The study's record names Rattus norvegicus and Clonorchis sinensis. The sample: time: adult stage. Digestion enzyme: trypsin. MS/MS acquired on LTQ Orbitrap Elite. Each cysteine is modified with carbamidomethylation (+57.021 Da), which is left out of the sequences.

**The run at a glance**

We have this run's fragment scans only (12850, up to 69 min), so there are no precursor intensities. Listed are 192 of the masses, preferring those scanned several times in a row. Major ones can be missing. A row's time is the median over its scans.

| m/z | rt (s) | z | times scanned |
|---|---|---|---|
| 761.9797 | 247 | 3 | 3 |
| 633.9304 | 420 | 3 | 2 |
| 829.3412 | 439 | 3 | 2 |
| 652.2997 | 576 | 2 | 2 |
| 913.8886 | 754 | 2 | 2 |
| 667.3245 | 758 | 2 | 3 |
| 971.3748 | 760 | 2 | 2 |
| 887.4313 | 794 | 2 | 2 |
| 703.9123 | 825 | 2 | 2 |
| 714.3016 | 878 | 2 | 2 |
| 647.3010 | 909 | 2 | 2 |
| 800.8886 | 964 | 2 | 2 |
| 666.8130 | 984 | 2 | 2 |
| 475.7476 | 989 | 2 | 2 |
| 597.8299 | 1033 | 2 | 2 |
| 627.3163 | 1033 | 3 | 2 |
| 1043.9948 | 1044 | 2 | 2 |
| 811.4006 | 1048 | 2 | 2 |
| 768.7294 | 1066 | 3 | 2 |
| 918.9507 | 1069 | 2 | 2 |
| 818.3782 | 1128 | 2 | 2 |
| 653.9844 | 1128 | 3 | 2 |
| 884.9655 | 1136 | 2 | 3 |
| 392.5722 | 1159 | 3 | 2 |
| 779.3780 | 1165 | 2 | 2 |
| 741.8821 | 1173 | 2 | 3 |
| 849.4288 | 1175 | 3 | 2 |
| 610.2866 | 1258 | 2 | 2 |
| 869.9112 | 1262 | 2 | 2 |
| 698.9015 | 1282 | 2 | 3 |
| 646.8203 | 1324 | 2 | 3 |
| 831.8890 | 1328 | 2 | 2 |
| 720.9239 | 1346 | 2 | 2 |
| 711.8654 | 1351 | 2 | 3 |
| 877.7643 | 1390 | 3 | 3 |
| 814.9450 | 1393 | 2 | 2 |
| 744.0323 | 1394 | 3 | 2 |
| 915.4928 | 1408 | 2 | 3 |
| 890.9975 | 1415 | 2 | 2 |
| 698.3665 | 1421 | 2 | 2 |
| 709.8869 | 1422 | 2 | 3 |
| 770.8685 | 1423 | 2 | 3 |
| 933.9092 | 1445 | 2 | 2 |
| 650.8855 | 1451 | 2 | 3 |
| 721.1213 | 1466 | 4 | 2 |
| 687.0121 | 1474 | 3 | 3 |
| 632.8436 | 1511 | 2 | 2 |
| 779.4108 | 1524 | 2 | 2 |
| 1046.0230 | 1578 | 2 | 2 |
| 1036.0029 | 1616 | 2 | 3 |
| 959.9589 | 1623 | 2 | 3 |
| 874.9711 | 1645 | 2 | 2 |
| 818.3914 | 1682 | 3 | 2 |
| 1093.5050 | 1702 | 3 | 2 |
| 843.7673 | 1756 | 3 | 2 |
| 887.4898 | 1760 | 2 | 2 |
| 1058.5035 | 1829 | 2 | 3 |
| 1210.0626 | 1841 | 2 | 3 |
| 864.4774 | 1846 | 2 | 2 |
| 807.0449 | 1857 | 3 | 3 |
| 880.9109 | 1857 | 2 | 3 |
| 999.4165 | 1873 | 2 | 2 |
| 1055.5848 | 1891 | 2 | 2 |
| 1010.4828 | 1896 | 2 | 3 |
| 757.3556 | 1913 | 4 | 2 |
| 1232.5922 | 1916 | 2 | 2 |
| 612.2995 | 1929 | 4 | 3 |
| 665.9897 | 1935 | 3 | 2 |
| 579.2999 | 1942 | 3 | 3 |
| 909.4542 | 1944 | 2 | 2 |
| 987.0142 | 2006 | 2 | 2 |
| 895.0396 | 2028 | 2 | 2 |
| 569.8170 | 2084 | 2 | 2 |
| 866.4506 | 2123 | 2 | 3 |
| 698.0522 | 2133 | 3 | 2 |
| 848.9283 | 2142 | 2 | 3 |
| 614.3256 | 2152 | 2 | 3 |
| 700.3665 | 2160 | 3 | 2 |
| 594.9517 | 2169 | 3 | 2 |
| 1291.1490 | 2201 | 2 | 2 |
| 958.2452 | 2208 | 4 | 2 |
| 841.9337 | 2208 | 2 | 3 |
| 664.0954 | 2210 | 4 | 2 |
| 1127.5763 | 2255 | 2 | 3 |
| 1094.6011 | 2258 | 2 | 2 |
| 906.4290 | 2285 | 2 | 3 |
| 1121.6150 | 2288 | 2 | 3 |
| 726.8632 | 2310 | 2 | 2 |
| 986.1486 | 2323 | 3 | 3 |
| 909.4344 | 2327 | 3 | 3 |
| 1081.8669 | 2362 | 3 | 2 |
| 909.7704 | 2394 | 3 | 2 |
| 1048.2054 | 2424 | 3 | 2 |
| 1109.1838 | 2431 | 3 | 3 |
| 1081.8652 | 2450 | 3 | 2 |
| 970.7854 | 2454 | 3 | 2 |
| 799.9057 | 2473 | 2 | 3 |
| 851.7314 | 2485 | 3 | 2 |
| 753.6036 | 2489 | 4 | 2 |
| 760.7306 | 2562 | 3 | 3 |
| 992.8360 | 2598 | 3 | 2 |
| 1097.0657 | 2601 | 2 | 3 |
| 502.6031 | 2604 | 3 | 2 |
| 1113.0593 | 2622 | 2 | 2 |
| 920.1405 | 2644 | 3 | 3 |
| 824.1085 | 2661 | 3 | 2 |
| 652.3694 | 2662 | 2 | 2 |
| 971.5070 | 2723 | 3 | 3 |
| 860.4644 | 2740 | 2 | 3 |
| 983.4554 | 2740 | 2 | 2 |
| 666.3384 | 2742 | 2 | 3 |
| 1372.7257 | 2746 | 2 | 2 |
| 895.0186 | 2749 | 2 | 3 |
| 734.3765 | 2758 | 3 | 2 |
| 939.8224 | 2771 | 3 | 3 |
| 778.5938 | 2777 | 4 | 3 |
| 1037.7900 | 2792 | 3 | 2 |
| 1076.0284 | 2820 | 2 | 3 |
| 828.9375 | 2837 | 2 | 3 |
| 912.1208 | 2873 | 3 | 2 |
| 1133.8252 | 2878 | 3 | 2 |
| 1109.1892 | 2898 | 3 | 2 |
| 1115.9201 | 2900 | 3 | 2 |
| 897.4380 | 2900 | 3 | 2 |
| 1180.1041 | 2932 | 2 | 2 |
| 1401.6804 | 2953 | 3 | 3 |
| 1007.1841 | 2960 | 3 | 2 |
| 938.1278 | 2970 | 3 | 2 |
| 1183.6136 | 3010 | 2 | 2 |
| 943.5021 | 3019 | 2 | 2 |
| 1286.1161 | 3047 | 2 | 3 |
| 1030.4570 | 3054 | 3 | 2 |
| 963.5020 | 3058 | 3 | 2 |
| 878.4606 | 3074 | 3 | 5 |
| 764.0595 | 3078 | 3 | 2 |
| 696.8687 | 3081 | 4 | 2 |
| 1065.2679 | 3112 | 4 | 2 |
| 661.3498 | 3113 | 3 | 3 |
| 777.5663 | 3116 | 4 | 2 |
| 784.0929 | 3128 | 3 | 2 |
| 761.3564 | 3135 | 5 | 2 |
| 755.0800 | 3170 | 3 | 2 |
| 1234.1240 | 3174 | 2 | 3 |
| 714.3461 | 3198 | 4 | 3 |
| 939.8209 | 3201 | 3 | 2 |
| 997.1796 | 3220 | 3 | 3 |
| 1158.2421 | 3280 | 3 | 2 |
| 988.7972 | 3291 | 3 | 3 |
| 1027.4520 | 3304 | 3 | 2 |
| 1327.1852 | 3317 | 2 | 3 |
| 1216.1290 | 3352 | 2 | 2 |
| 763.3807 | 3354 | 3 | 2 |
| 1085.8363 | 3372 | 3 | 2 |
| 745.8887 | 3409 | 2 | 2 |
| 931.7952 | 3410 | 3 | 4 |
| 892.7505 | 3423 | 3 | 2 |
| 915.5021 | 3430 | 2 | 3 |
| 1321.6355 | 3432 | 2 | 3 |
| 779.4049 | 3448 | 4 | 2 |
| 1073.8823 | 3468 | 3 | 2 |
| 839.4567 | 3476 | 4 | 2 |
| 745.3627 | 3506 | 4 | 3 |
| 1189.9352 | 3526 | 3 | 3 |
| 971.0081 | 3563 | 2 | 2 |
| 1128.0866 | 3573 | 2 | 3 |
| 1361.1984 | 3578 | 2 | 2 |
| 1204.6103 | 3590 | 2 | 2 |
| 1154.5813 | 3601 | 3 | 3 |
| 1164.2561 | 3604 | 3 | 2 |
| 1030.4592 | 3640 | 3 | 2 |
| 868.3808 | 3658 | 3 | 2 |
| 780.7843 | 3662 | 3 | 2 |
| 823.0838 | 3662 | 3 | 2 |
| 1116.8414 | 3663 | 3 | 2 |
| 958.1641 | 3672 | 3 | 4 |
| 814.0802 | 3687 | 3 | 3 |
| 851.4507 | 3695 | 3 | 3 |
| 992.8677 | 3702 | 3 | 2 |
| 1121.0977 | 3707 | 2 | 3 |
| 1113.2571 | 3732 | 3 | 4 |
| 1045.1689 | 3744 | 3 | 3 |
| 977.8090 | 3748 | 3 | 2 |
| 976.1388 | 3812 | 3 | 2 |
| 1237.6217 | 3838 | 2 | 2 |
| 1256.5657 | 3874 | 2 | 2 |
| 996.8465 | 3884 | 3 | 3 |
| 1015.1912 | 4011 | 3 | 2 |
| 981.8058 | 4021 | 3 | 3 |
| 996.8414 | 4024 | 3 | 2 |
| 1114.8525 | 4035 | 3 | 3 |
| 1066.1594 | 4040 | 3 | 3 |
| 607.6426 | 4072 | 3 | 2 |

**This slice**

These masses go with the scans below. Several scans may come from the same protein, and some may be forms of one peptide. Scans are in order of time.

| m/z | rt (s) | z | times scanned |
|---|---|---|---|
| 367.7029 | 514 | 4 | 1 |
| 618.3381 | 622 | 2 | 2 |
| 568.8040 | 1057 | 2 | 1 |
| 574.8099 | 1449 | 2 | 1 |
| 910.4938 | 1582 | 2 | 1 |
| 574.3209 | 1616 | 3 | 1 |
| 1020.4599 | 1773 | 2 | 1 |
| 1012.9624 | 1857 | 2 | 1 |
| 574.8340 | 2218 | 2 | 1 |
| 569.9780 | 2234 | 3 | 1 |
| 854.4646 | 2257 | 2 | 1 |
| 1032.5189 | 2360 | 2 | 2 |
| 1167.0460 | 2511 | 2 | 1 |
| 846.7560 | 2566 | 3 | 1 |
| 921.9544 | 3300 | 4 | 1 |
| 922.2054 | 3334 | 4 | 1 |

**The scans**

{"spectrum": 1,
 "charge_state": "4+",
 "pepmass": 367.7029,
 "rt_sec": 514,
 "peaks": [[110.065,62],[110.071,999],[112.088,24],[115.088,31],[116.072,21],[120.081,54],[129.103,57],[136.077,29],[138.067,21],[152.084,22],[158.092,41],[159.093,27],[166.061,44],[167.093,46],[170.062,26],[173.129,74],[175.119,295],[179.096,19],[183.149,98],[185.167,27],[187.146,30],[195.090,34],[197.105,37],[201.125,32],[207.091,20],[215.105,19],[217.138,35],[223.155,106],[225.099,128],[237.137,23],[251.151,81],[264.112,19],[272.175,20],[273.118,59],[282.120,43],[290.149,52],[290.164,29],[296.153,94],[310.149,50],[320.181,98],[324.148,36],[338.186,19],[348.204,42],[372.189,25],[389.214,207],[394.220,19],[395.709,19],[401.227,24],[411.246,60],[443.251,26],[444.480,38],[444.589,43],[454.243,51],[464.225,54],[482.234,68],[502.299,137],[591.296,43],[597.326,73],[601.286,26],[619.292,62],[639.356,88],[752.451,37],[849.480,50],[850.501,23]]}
Labelled peaks: y1 = 175.119, y2 = 290.149, y3 = 389.214, y4 = 502.299, y5 = 639.356, y5^2 = 320.181, y6 = 752.451, y7 = 849.480, b2 = 225.099, b3 = 338.186, b5 = 482.234, b6 = 619.292, b6^2 = 310.149, y1-17 = 158.092, y2-17 = 273.118, y3-17 = 372.189, b2-18 = 207.091, b5-18 = 464.225, b6-18 = 601.286, a2 = 197.105, a5 = 454.243, a6 = 591.296, SL-28 internal = 173.129, SL internal = 201.125, IH-28 internal = 223.155, IH internal = 251.151, SGH internal = 282.120, HPI internal = 348.204, immonium H = 110.071, immonium R-17 = 112.088
Sequence: HSLSGHPIHIVDR 0.99
Protein: SAM50-like protein CG7639 (CLF_109526, G7YJG3)

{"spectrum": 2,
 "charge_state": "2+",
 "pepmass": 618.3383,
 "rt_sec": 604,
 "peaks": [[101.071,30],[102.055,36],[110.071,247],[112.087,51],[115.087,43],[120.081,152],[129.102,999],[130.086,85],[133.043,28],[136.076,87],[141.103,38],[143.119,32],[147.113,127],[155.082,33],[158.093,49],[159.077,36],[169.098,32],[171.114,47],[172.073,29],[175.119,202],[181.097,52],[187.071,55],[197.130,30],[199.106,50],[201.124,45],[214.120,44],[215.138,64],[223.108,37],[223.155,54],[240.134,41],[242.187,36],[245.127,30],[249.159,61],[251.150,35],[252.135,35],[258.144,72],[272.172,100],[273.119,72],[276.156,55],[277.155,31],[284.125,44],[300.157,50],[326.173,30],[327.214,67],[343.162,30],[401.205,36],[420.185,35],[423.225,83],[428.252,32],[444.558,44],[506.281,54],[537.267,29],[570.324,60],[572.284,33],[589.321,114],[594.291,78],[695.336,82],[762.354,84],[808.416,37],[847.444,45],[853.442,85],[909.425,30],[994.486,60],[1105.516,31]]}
Labelled peaks: y1 = 147.113, y2 = 276.156, y3 = 423.225, y4 = 537.267, y5 = 594.291, y6 = 695.336, y7 = 808.416, y9 = 994.486, b2 = 242.187, b4 = 428.252, y1-18 = 129.102, y1-17 = 130.086, y2-18 = 258.144, immonium E = 102.055, immonium F = 120.081
Sequence: LKGELTGNFEK 0.99
Protein: Annexin (CLF_101908, G7Y6U9)

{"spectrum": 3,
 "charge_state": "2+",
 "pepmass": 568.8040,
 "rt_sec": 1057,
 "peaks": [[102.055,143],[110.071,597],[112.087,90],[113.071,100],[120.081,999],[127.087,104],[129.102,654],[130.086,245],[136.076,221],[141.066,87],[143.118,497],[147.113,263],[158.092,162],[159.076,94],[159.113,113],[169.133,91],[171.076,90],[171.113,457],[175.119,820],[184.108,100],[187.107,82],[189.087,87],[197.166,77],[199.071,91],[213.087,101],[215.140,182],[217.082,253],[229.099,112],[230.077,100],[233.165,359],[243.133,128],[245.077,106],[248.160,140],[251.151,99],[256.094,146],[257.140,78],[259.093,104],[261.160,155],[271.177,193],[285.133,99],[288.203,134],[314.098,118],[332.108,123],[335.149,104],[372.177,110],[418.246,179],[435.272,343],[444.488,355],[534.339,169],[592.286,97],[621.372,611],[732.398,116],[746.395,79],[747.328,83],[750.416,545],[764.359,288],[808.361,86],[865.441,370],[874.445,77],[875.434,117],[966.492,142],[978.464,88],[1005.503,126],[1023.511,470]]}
Labelled peaks: y1 = 175.119, y2 = 288.203, y3 = 435.272, y4 = 534.339, y5 = 621.372, y6 = 750.416, y7 = 865.441, y8 = 966.492, y9 = 1023.511, b2 = 171.113, y1-17 = 158.092, y2-17 = 271.177, y3-17 = 418.246, y6-18 = 732.398, y9-18 = 1005.503, a2 = 143.118, GT-18 internal = 141.066, GT internal = 159.076, SV-28 internal = 159.113, SV internal = 187.107, TD-28 internal = 189.087, TD-18 internal = 199.071, TD internal = 217.082, FI-28 internal = 233.165, DE internal = 245.077, FI internal = 261.160, DES-18 internal = 314.098, DES internal = 332.108, immonium E = 102.055, immonium R-17 = 112.087, immonium F = 120.081
Sequence: LGTDESVFIR 0.99
Protein: Annexin (CLF_101908, G7Y6U9)

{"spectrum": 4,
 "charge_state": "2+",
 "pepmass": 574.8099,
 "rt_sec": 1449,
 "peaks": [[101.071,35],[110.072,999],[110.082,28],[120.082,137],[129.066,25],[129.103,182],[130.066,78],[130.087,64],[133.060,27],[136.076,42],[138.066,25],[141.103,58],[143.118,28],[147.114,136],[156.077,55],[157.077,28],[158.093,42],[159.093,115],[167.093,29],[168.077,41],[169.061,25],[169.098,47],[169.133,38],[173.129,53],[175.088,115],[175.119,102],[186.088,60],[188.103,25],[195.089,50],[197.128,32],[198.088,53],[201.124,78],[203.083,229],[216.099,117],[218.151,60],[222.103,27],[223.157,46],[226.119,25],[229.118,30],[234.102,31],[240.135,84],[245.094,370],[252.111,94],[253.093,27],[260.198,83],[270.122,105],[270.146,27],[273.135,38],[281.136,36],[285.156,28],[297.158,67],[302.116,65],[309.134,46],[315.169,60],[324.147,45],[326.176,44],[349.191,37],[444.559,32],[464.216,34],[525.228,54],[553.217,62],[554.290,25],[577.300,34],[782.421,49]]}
Labelled peaks: y1 = 147.114, y2 = 218.151, y3 = 349.191, y4 = 464.216, y5 = 577.300, b2 = 186.088, b3 = 285.156, y1-18 = 129.103, y1-17 = 130.087, y2-17 = 201.124, b2-18 = 168.077, b2-17 = 169.061, b6-18 = 554.290, a1 = 101.071, a2 = 158.093
Sequence: QGVSSILDMAK 0.90
Protein: Annexin (CLF_101908, G7Y6U9)

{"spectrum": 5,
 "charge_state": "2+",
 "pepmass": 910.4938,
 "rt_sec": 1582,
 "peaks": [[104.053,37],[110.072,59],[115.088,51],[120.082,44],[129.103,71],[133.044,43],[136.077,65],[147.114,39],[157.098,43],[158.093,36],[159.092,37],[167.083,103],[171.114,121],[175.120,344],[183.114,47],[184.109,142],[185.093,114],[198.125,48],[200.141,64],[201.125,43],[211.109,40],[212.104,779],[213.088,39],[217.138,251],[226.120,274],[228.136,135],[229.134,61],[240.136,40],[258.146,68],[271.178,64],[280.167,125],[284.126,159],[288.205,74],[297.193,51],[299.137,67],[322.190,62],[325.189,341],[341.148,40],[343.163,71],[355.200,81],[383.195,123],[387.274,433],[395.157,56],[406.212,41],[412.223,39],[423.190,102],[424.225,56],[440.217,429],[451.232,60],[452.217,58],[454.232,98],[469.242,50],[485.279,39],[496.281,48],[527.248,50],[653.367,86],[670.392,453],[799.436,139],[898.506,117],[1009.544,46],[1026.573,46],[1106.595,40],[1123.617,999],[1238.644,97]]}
Labelled peaks: y1 = 175.120, y2 = 288.205, y3 = 387.274, y6 = 670.392, y7 = 799.436, y8 = 898.506, y9 = 1026.573, y10 = 1123.617, y11 = 1238.644, b2 = 171.114, b3 = 258.146, b4 = 355.200, b5 = 469.242, y1-17 = 158.093, y2-17 = 271.178, y4-17 = 485.279, y6-17 = 653.367, y9-17 = 1009.544, y10-17 = 1106.595, b3-18 = 240.136, b5-18 = 451.232, b5-17 = 452.217, SP-28 internal = 157.098, SP-18 internal = 167.083, PN-28 internal = 184.109, SP internal = 185.093, PQ-28 internal = 198.125, NL-28 internal = 200.141, PN internal = 212.104, DP internal = 213.088, PQ internal = 226.120, NL internal = 228.136, PAD internal = 284.126, SPN internal = 299.137, PNL internal = 325.189, DPQ internal = 341.148, NLD internal = 343.163, PADV internal = 383.195, SPNL internal = 412.223, PNLD internal = 440.217, LDPQ internal = 454.232, PADVL internal = 496.281
Sequence: LGSPNLDPQVEPADVLR 0.99
Protein: Chloride intracellular channel exc-4 (CLF_108715, H2KUE1)

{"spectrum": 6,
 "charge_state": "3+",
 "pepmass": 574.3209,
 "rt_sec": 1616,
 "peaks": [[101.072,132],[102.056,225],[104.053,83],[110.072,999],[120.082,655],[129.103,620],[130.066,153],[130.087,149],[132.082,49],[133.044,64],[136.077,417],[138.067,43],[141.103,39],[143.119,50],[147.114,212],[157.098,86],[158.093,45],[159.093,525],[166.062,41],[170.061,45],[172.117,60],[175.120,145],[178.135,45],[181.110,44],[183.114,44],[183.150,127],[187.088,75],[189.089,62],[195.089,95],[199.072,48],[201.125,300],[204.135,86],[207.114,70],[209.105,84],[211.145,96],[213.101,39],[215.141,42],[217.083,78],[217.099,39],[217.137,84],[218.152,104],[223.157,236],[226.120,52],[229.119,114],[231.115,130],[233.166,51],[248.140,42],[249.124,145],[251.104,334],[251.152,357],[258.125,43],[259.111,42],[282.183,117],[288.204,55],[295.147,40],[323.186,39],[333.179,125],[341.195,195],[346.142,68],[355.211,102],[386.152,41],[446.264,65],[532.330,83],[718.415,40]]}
Labelled peaks: y1 = 147.114, y2 = 204.135, y3 = 341.195, b2 = 251.152, b5 = 532.330, b6 = 718.415, y1-18 = 129.103, y1-17 = 130.087, y3-18 = 323.186, a2 = 223.157, PIA internal = 282.183, immonium E = 102.056, immonium H = 110.072, immonium Y = 136.077, immonium W = 159.093
Sequence: HLPIAWIESGYIHGK 0.45
Protein: Chloride intracellular channel exc-4 (CLF_108715, H2KUE1), if the peptide is right

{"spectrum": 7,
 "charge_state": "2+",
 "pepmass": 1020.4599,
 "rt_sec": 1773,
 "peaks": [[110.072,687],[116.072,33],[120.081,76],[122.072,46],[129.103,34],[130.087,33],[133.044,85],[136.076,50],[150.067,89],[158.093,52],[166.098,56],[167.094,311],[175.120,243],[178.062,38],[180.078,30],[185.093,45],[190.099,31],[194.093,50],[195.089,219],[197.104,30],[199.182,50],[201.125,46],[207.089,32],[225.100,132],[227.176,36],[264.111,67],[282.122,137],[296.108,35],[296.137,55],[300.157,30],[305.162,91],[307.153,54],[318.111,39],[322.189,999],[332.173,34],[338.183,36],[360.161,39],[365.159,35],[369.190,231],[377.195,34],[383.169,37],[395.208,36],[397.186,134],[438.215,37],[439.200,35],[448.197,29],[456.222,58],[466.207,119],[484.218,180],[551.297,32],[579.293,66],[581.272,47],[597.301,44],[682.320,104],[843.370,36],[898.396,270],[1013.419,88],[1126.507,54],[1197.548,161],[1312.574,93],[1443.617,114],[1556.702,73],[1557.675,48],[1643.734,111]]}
Labelled peaks: y1 = 175.120, y2 = 322.189, y5 = 581.272, y6 = 682.320, y8 = 898.396, y9 = 1013.419, y10 = 1126.507, y11 = 1197.548, y12 = 1312.574, y13 = 1443.617, y14 = 1556.702, y15 = 1643.734, b4 = 397.186, b5 = 484.218, b6 = 597.301, b8 = 843.370, y1-17 = 158.093, y2-17 = 305.162, b2-18 = 185.093, b5-18 = 466.207, b6-18 = 579.293, a4 = 369.190, a5 = 456.222, GH-28 internal = 167.094, GH internal = 195.089, HS-28 internal = 197.104, SL internal = 201.125, HS-18 internal = 207.089, HS internal = 225.100, GHS-18 internal = 264.111, GHS internal = 282.122, TGH internal = 296.137, DAI internal = 300.157, HSL internal = 338.183, LMD internal = 360.161, TGHS internal = 383.169, GHSL internal = 395.208, immonium H = 110.072, immonium F = 120.081
Sequence: TTGHSLMDAIDSETSGDFR 0.99
Protein: Annexin (CLF_101908, G7Y6U9)

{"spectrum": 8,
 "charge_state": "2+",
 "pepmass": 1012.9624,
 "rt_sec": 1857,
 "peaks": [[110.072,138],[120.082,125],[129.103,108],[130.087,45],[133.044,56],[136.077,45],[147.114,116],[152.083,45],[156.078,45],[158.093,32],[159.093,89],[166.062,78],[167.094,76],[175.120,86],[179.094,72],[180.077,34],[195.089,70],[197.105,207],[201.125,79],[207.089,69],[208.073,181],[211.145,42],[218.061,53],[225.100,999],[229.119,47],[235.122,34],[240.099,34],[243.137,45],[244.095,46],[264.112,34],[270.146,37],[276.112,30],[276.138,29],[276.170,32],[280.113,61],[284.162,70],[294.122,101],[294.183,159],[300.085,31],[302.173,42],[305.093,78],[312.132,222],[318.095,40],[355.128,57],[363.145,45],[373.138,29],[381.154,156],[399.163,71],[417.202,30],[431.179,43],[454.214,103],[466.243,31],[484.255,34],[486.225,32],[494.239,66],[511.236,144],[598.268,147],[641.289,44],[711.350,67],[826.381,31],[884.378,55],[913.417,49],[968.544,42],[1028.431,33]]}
Labelled peaks: y1 = 147.114, y2 = 294.183, y3 = 454.214, y4 = 511.236, y5 = 598.268, y6 = 711.350, y7 = 826.381, y8 = 913.417, y9 = 1028.431, b2 = 225.100, b3 = 312.132, b4 = 399.163, b6 = 641.289, b8 = 884.378, y1-18 = 129.103, y1-17 = 130.087, y2-18 = 276.170, b2-18 = 207.089, b3-18 = 294.122, b4-18 = 381.154, b5-18 = 494.239, a2 = 197.105, SL internal = 201.125, GC internal = 218.061, DI internal = 229.119, LE internal = 243.137, QD internal = 244.095, DSD-18 internal = 300.085, SGC internal = 305.093, DSD internal = 318.095, EQD-18 internal = 355.128, EQD internal = 373.138, SSLE internal = 417.202, DIDS internal = 431.179, LEQD internal = 486.225, immonium H = 110.072, immonium F = 120.082, immonium C(cam) = 133.044
Sequence: SHSSLEQDIDSDLSGCFK 0.99
Protein: Annexin (CLF_101908, G7Y6U9)

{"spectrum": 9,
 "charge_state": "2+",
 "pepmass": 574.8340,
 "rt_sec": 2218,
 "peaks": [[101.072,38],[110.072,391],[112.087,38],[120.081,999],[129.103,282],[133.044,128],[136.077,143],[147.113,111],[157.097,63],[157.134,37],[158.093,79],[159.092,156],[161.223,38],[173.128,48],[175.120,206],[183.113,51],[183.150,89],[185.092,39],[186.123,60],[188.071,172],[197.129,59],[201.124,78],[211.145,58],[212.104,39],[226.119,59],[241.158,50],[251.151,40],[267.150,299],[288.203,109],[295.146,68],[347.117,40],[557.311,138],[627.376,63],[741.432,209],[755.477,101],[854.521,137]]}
Labelled peaks: y1 = 175.120, y2 = 288.203, y5 = 627.376, y7 = 741.432, y8 = 854.521, b2 = 295.146, y1-17 = 158.093, a2 = 267.150, PL-28 internal = 183.150, PL internal = 211.145, GGP internal = 212.104, immonium R-17 = 112.087, immonium F = 120.081
Sequence: FFLGGPLELR 0.98
Protein: SAM50-like protein CG7639 (CLF_109526, G7YJG3)

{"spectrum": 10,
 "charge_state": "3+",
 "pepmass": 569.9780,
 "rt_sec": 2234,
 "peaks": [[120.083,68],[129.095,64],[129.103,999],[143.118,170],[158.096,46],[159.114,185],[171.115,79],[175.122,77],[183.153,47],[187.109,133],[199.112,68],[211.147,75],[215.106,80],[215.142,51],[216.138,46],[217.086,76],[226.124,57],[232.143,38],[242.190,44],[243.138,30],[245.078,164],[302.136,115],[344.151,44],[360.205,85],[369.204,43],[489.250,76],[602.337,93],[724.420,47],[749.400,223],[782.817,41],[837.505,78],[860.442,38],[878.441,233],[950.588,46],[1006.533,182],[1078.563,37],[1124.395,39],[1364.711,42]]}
Labelled peaks: y1 = 175.122, y3 = 369.204, y6 = 724.420, y7 = 837.505, y8 = 950.588, b2 = 171.115, y1-17 = 158.096, a2 = 143.118
Sequence: GIGTDENAIIEILGHR 0.90
Protein: Annexin (CLF_101908, G7Y6U9)

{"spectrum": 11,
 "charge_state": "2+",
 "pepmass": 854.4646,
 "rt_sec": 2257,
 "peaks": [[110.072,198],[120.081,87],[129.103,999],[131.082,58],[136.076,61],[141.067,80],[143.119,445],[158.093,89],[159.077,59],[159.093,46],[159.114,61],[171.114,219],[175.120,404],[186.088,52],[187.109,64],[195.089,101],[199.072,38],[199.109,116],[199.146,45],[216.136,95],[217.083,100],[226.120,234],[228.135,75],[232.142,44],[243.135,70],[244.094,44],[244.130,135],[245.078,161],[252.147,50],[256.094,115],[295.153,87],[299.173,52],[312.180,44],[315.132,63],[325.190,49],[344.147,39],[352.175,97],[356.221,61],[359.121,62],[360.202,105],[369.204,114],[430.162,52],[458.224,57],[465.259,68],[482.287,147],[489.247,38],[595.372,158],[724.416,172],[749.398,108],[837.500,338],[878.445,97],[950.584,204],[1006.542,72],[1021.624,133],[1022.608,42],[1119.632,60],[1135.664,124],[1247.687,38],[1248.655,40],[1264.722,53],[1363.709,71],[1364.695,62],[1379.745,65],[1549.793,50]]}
Same neutral mass as scan 10, in a different charge state and at about the same time. Shared peaks include scan 10's b2, y1, y3, y6, y7 and y8.
Labelled peaks: y1 = 175.120, y2 = 312.180, y3 = 369.204, y4 = 482.287, y5 = 595.372, y6 = 724.416, y7 = 837.500, y8 = 950.584, y9 = 1021.624, y10 = 1135.664, y11 = 1264.722, y12 = 1379.745, b2 = 171.114, b3 = 228.135, y1-17 = 158.093, y2-17 = 295.153, y3-17 = 352.175, y4-17 = 465.259, y11-17 = 1247.687, a2 = 143.119, GT-28 internal = 131.082, GT-18 internal = 141.067, GT internal = 159.077, NA internal = 186.088, GH internal = 195.089, TD-18 internal = 199.072, TD internal = 217.083, IE internal = 243.135, EN internal = 244.094, DE internal = 245.078, NAI internal = 299.173, ENA internal = 315.132, IIE internal = 356.221, DEN internal = 359.121, DENA internal = 430.162, immonium H = 110.072
Sequence: GIGTDENAIIEILGHR 0.99
Protein: Annexin (CLF_101908, G7Y6U9)
Apparently also in the isolation window: VGSDVELRCVYPRR (2+, m/z 853.45): b3 = 244.130, b5 = 458.224, y7 = 1006.542, y8 = 1119.632, y12 = 1549.793

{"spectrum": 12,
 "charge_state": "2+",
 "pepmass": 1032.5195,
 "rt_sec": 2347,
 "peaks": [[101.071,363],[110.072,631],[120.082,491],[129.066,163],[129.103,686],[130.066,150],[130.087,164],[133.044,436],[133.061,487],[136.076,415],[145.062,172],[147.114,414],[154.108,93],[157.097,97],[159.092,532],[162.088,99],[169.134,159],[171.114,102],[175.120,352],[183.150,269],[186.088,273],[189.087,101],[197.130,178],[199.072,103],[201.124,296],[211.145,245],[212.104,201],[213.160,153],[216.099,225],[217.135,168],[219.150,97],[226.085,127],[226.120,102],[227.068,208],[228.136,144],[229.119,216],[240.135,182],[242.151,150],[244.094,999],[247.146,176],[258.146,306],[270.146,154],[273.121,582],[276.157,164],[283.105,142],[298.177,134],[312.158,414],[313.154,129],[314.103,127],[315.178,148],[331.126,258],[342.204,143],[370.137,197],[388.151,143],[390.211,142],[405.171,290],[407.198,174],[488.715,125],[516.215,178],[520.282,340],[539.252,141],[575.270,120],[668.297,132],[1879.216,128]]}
Labelled peaks: y1 = 147.114, y2 = 276.157, y3 = 407.198, y4 = 520.282, b2 = 244.094, b3 = 331.126, b4 = 388.151, y1-18 = 129.103, y1-17 = 130.087, y2-18 = 258.146, b2-18 = 226.085, b2-17 = 227.068, b3-17 = 314.103, b4-18 = 370.137, a2 = 216.099, QSG internal = 273.121, LEV internal = 342.204, immonium Q = 101.071
Sequence: DQSGQIITSTDGLEVLMEK 0.90
Protein: Chloride intracellular channel exc-4 (CLF_108715, H2KUE1)

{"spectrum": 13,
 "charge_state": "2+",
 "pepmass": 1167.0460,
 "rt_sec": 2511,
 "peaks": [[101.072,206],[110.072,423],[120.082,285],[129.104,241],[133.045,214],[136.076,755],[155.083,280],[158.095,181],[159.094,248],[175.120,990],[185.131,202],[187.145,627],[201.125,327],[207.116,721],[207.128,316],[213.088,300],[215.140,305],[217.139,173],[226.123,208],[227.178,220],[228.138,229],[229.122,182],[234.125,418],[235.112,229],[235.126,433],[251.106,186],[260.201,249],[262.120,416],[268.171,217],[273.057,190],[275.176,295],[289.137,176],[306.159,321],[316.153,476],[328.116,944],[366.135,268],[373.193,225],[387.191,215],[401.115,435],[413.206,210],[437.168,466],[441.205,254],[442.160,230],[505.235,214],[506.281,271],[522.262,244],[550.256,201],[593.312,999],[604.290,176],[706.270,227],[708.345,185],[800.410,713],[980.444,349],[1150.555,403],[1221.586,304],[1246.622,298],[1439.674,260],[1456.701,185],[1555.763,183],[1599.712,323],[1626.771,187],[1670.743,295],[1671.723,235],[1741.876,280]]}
Labelled peaks: y1 = 175.120, y2 = 306.159, y4 = 506.281, y5 = 593.312, y6 = 708.345, y9 = 980.444, y11 = 1150.555, y12 = 1221.586, y14 = 1439.674, y15 = 1599.712, y16 = 1670.743, b2 = 235.112, b4 = 437.168, b5 = 550.256, y1-17 = 158.095, y2-17 = 289.137, a2 = 207.116, a5 = 522.262, GLG internal = 228.138, SDL internal = 316.153, YSD internal = 366.135, MAGL internal = 373.193, immonium C(cam) = 133.045, immonium Y = 136.076
Sequence: AYSDLLACSMAGLGTNDSSLMR 0.99
Protein: Annexin (CLF_101908, G7Y6U9)

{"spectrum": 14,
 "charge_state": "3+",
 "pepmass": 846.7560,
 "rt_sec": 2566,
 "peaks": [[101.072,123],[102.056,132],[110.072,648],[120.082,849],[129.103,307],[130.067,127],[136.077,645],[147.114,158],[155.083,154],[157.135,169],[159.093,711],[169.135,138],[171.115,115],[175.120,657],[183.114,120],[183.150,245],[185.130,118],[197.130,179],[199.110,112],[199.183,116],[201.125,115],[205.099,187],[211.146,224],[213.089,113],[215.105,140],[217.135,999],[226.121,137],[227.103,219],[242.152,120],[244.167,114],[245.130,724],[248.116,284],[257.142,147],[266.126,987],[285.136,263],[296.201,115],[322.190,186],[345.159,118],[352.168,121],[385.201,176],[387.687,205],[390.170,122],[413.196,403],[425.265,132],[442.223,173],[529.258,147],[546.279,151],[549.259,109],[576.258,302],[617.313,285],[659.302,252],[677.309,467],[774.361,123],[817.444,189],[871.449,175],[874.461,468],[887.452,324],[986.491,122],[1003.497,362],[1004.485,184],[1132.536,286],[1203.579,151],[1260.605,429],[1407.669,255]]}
Labelled peaks: y1 = 175.120, y2 = 322.190, y4 = 546.279, y5 = 617.313, y7 = 817.444, y8 = 874.461, y9 = 1003.497, y10 = 1132.536, y11 = 1203.579, y12 = 1260.605, y13 = 1407.669, b3 = 266.126, b4 = 413.196, b5 = 576.258, b6 = 677.309, b7 = 774.361, b7^2 = 387.687, b8 = 887.452, y3-17 = 442.223, y4-17 = 529.258, y9-17 = 986.491, b3-18 = 248.116, b6-18 = 659.302, a2 = 101.072, a4 = 385.201, LA-28 internal = 157.135, TP-28 internal = 171.115, SL-18 internal = 183.114, PL-28 internal = 183.150, LA internal = 185.130, TP internal = 199.110, SL internal = 201.125, FG internal = 205.099, PL internal = 211.146, PF-28 internal = 217.135, PF internal = 245.130, HF-28 internal = 257.142, HF internal = 285.136, FFG internal = 352.168, immonium E = 102.056, immonium H = 110.072, immonium F = 120.082, immonium Y = 136.077
Sequence: GAHFYTPLPFFGAEEGSLASHFR 0.99
Protein: SAM50-like protein CG7639 (CLF_109526, G7YJG3)

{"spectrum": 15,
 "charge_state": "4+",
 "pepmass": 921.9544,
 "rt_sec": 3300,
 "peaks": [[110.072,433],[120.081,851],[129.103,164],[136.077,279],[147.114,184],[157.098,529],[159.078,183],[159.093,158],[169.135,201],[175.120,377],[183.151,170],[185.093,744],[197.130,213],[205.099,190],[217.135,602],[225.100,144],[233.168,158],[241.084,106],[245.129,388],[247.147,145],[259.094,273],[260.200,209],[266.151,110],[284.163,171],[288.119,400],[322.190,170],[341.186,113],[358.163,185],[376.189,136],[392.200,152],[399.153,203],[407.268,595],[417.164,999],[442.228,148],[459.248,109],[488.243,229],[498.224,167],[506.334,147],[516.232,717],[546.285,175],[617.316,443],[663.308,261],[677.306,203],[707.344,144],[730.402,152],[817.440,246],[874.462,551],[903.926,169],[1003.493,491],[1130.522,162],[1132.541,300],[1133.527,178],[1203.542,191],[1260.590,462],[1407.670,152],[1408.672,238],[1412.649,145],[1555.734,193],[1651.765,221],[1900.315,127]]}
Relative to scan 14, this peptide measures about 1146.54 Da heavier. The peaks in common include that scan's y4, y5, y7, y8, y9, y10, y12 and y13. Moved by the same mass: that scan's b3 to 1412.649 (b14 here).
Labelled peaks: y1 = 175.120, y2 = 322.190, y3 = 459.248, y4 = 546.285, y5 = 617.316, y6 = 730.402, y7 = 817.440, y8 = 874.462, y9 = 1003.493, y10 = 1132.541, y12 = 1260.590, y13 = 1407.670, y15 = 1651.765, b2 = 185.093, b3 = 284.163, b4 = 341.186, b14 = 1412.649, y3-17 = 442.228, b3-18 = 266.151, a2 = 157.098, TG internal = 159.078, PV-28 internal = 169.135, PV internal = 197.130, GF internal = 205.099, PF-28 internal = 217.135, SH internal = 225.100, EE-18 internal = 241.084, PF internal = 245.129, EE internal = 259.094, PFF internal = 392.200, immonium H = 110.072, immonium F = 120.081, immonium Y = 136.077, immonium W = 159.093, y13+i = 1408.672
Sequence: SPVGSDGFWLTGAHFYTPLPFFGAEEGSLASHFR 0.99
Protein: SAM50-like protein CG7639 (CLF_109526, G7YJG3)

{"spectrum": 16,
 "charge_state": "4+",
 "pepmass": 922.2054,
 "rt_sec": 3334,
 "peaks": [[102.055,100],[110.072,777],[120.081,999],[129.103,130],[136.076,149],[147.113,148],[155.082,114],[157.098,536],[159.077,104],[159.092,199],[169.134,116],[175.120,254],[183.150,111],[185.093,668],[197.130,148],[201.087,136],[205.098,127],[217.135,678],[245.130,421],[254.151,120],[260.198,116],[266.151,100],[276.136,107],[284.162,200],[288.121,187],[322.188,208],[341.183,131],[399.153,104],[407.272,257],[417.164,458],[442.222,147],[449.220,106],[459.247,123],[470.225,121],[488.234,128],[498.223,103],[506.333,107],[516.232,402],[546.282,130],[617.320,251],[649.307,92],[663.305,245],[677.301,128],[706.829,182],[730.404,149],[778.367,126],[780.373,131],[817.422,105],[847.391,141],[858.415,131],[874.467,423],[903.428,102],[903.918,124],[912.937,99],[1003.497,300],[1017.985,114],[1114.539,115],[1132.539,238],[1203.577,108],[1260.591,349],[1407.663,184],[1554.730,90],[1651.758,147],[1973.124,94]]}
Labelled peaks: y1 = 175.120, y2 = 322.188, y3 = 459.247, y4 = 546.282, y5 = 617.320, y6 = 730.404, y7 = 817.422, y8 = 874.467, y9 = 1003.497, y10 = 1132.539, y11 = 1203.577, y12 = 1260.591, y13 = 1407.663, y14 = 1554.730, y15 = 1651.758, b2 = 185.093, b3 = 284.162, b4 = 341.183, b14^2 = 706.829, b15^2 = 780.373, y3-17 = 442.222, y10-18 = 1114.539, b3-18 = 266.151, b17-18^2 = 903.428, a2 = 157.098, TG internal = 159.077, PV-28 internal = 169.134, PV internal = 197.130, AE internal = 201.087, GF internal = 205.098, PF-28 internal = 217.135, PF internal = 245.130, PVG internal = 254.151, FGA internal = 276.136, PFFG internal = 449.220, immonium E = 102.055, immonium H = 110.072, immonium F = 120.081, immonium Y = 136.076, immonium W = 159.092
Sequence: SPVGSDGFWLTGAHFYTPLPFFGAEEGSLASHFR via the M+1 peak 0.99
Protein: SAM50-like protein CG7639 (CLF_109526, G7YJG3)

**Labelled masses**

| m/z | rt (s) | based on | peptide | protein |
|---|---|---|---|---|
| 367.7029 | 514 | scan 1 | HSLSGHPIHIVDR | SAM50-like protein CG7639 (G7YJG3) |
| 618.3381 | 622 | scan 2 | LKGELTGNFEK | Annexin (G7Y6U9) |
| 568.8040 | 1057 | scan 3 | LGTDESVFIR | Annexin (G7Y6U9) |
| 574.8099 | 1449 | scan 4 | QGVSSILDMAK | Annexin (G7Y6U9) |
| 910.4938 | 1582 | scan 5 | LGSPNLDPQVEPADVLR | Chloride intracellular channel exc-4 (H2KUE1) |
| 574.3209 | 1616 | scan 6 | HLPIAWIESGYIHGK (only a guess) | Chloride intracellular channel exc-4 (H2KUE1), if the peptide is right |
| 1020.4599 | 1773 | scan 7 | TTGHSLMDAIDSETSGDFR | Annexin (G7Y6U9) |
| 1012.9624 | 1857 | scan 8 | SHSSLEQDIDSDLSGCFK | Annexin (G7Y6U9) |
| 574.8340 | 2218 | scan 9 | FFLGGPLELR | SAM50-like protein CG7639 (G7YJG3) |
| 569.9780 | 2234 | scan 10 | GIGTDENAIIEILGHR | Annexin (G7Y6U9) |
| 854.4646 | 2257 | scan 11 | GIGTDENAIIEILGHR | Annexin (G7Y6U9) |
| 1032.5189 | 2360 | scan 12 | DQSGQIITSTDGLEVLMEK | Chloride intracellular channel exc-4 (H2KUE1) |
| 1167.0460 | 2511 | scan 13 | AYSDLLACSMAGLGTNDSSLMR | Annexin (G7Y6U9) |
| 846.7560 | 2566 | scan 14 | GAHFYTPLPFFGAEEGSLASHFR | SAM50-like protein CG7639 (G7YJG3) |
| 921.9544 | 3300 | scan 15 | SPVGSDGFWLTGAHFYTPLPFFGAEEGSLASHFR | SAM50-like protein CG7639 (G7YJG3) |
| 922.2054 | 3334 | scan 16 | SPVGSDGFWLTGAHFYTPLPFFGAEEGSLASHFR via the M+1 peak | SAM50-like protein CG7639 (G7YJG3) |

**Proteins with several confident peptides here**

- Scans 1, 9, 14, 15 and 16: 4 peptides of SAM50-like protein CG7639 (CLF_109526, G7YJG3). These scans cover residues 37-59 and 101-134 of its 141 residues.
- Scans 2, 3, 4, 7, 8, 10, 11 and 13: 7 peptides of Annexin (CLF_101908, G7Y6U9). These scans cover residues 40-55, 79-89, 149-166, 191-201, 217-226, 246-264 and 280-301 of its 349 residues.
- Scans 5 and 12: 2 peptides of Chloride intracellular channel exc-4 (CLF_108715, H2KUE1). These scans cover residues 84-119 of its 338 residues. Scan 6 may belong here too.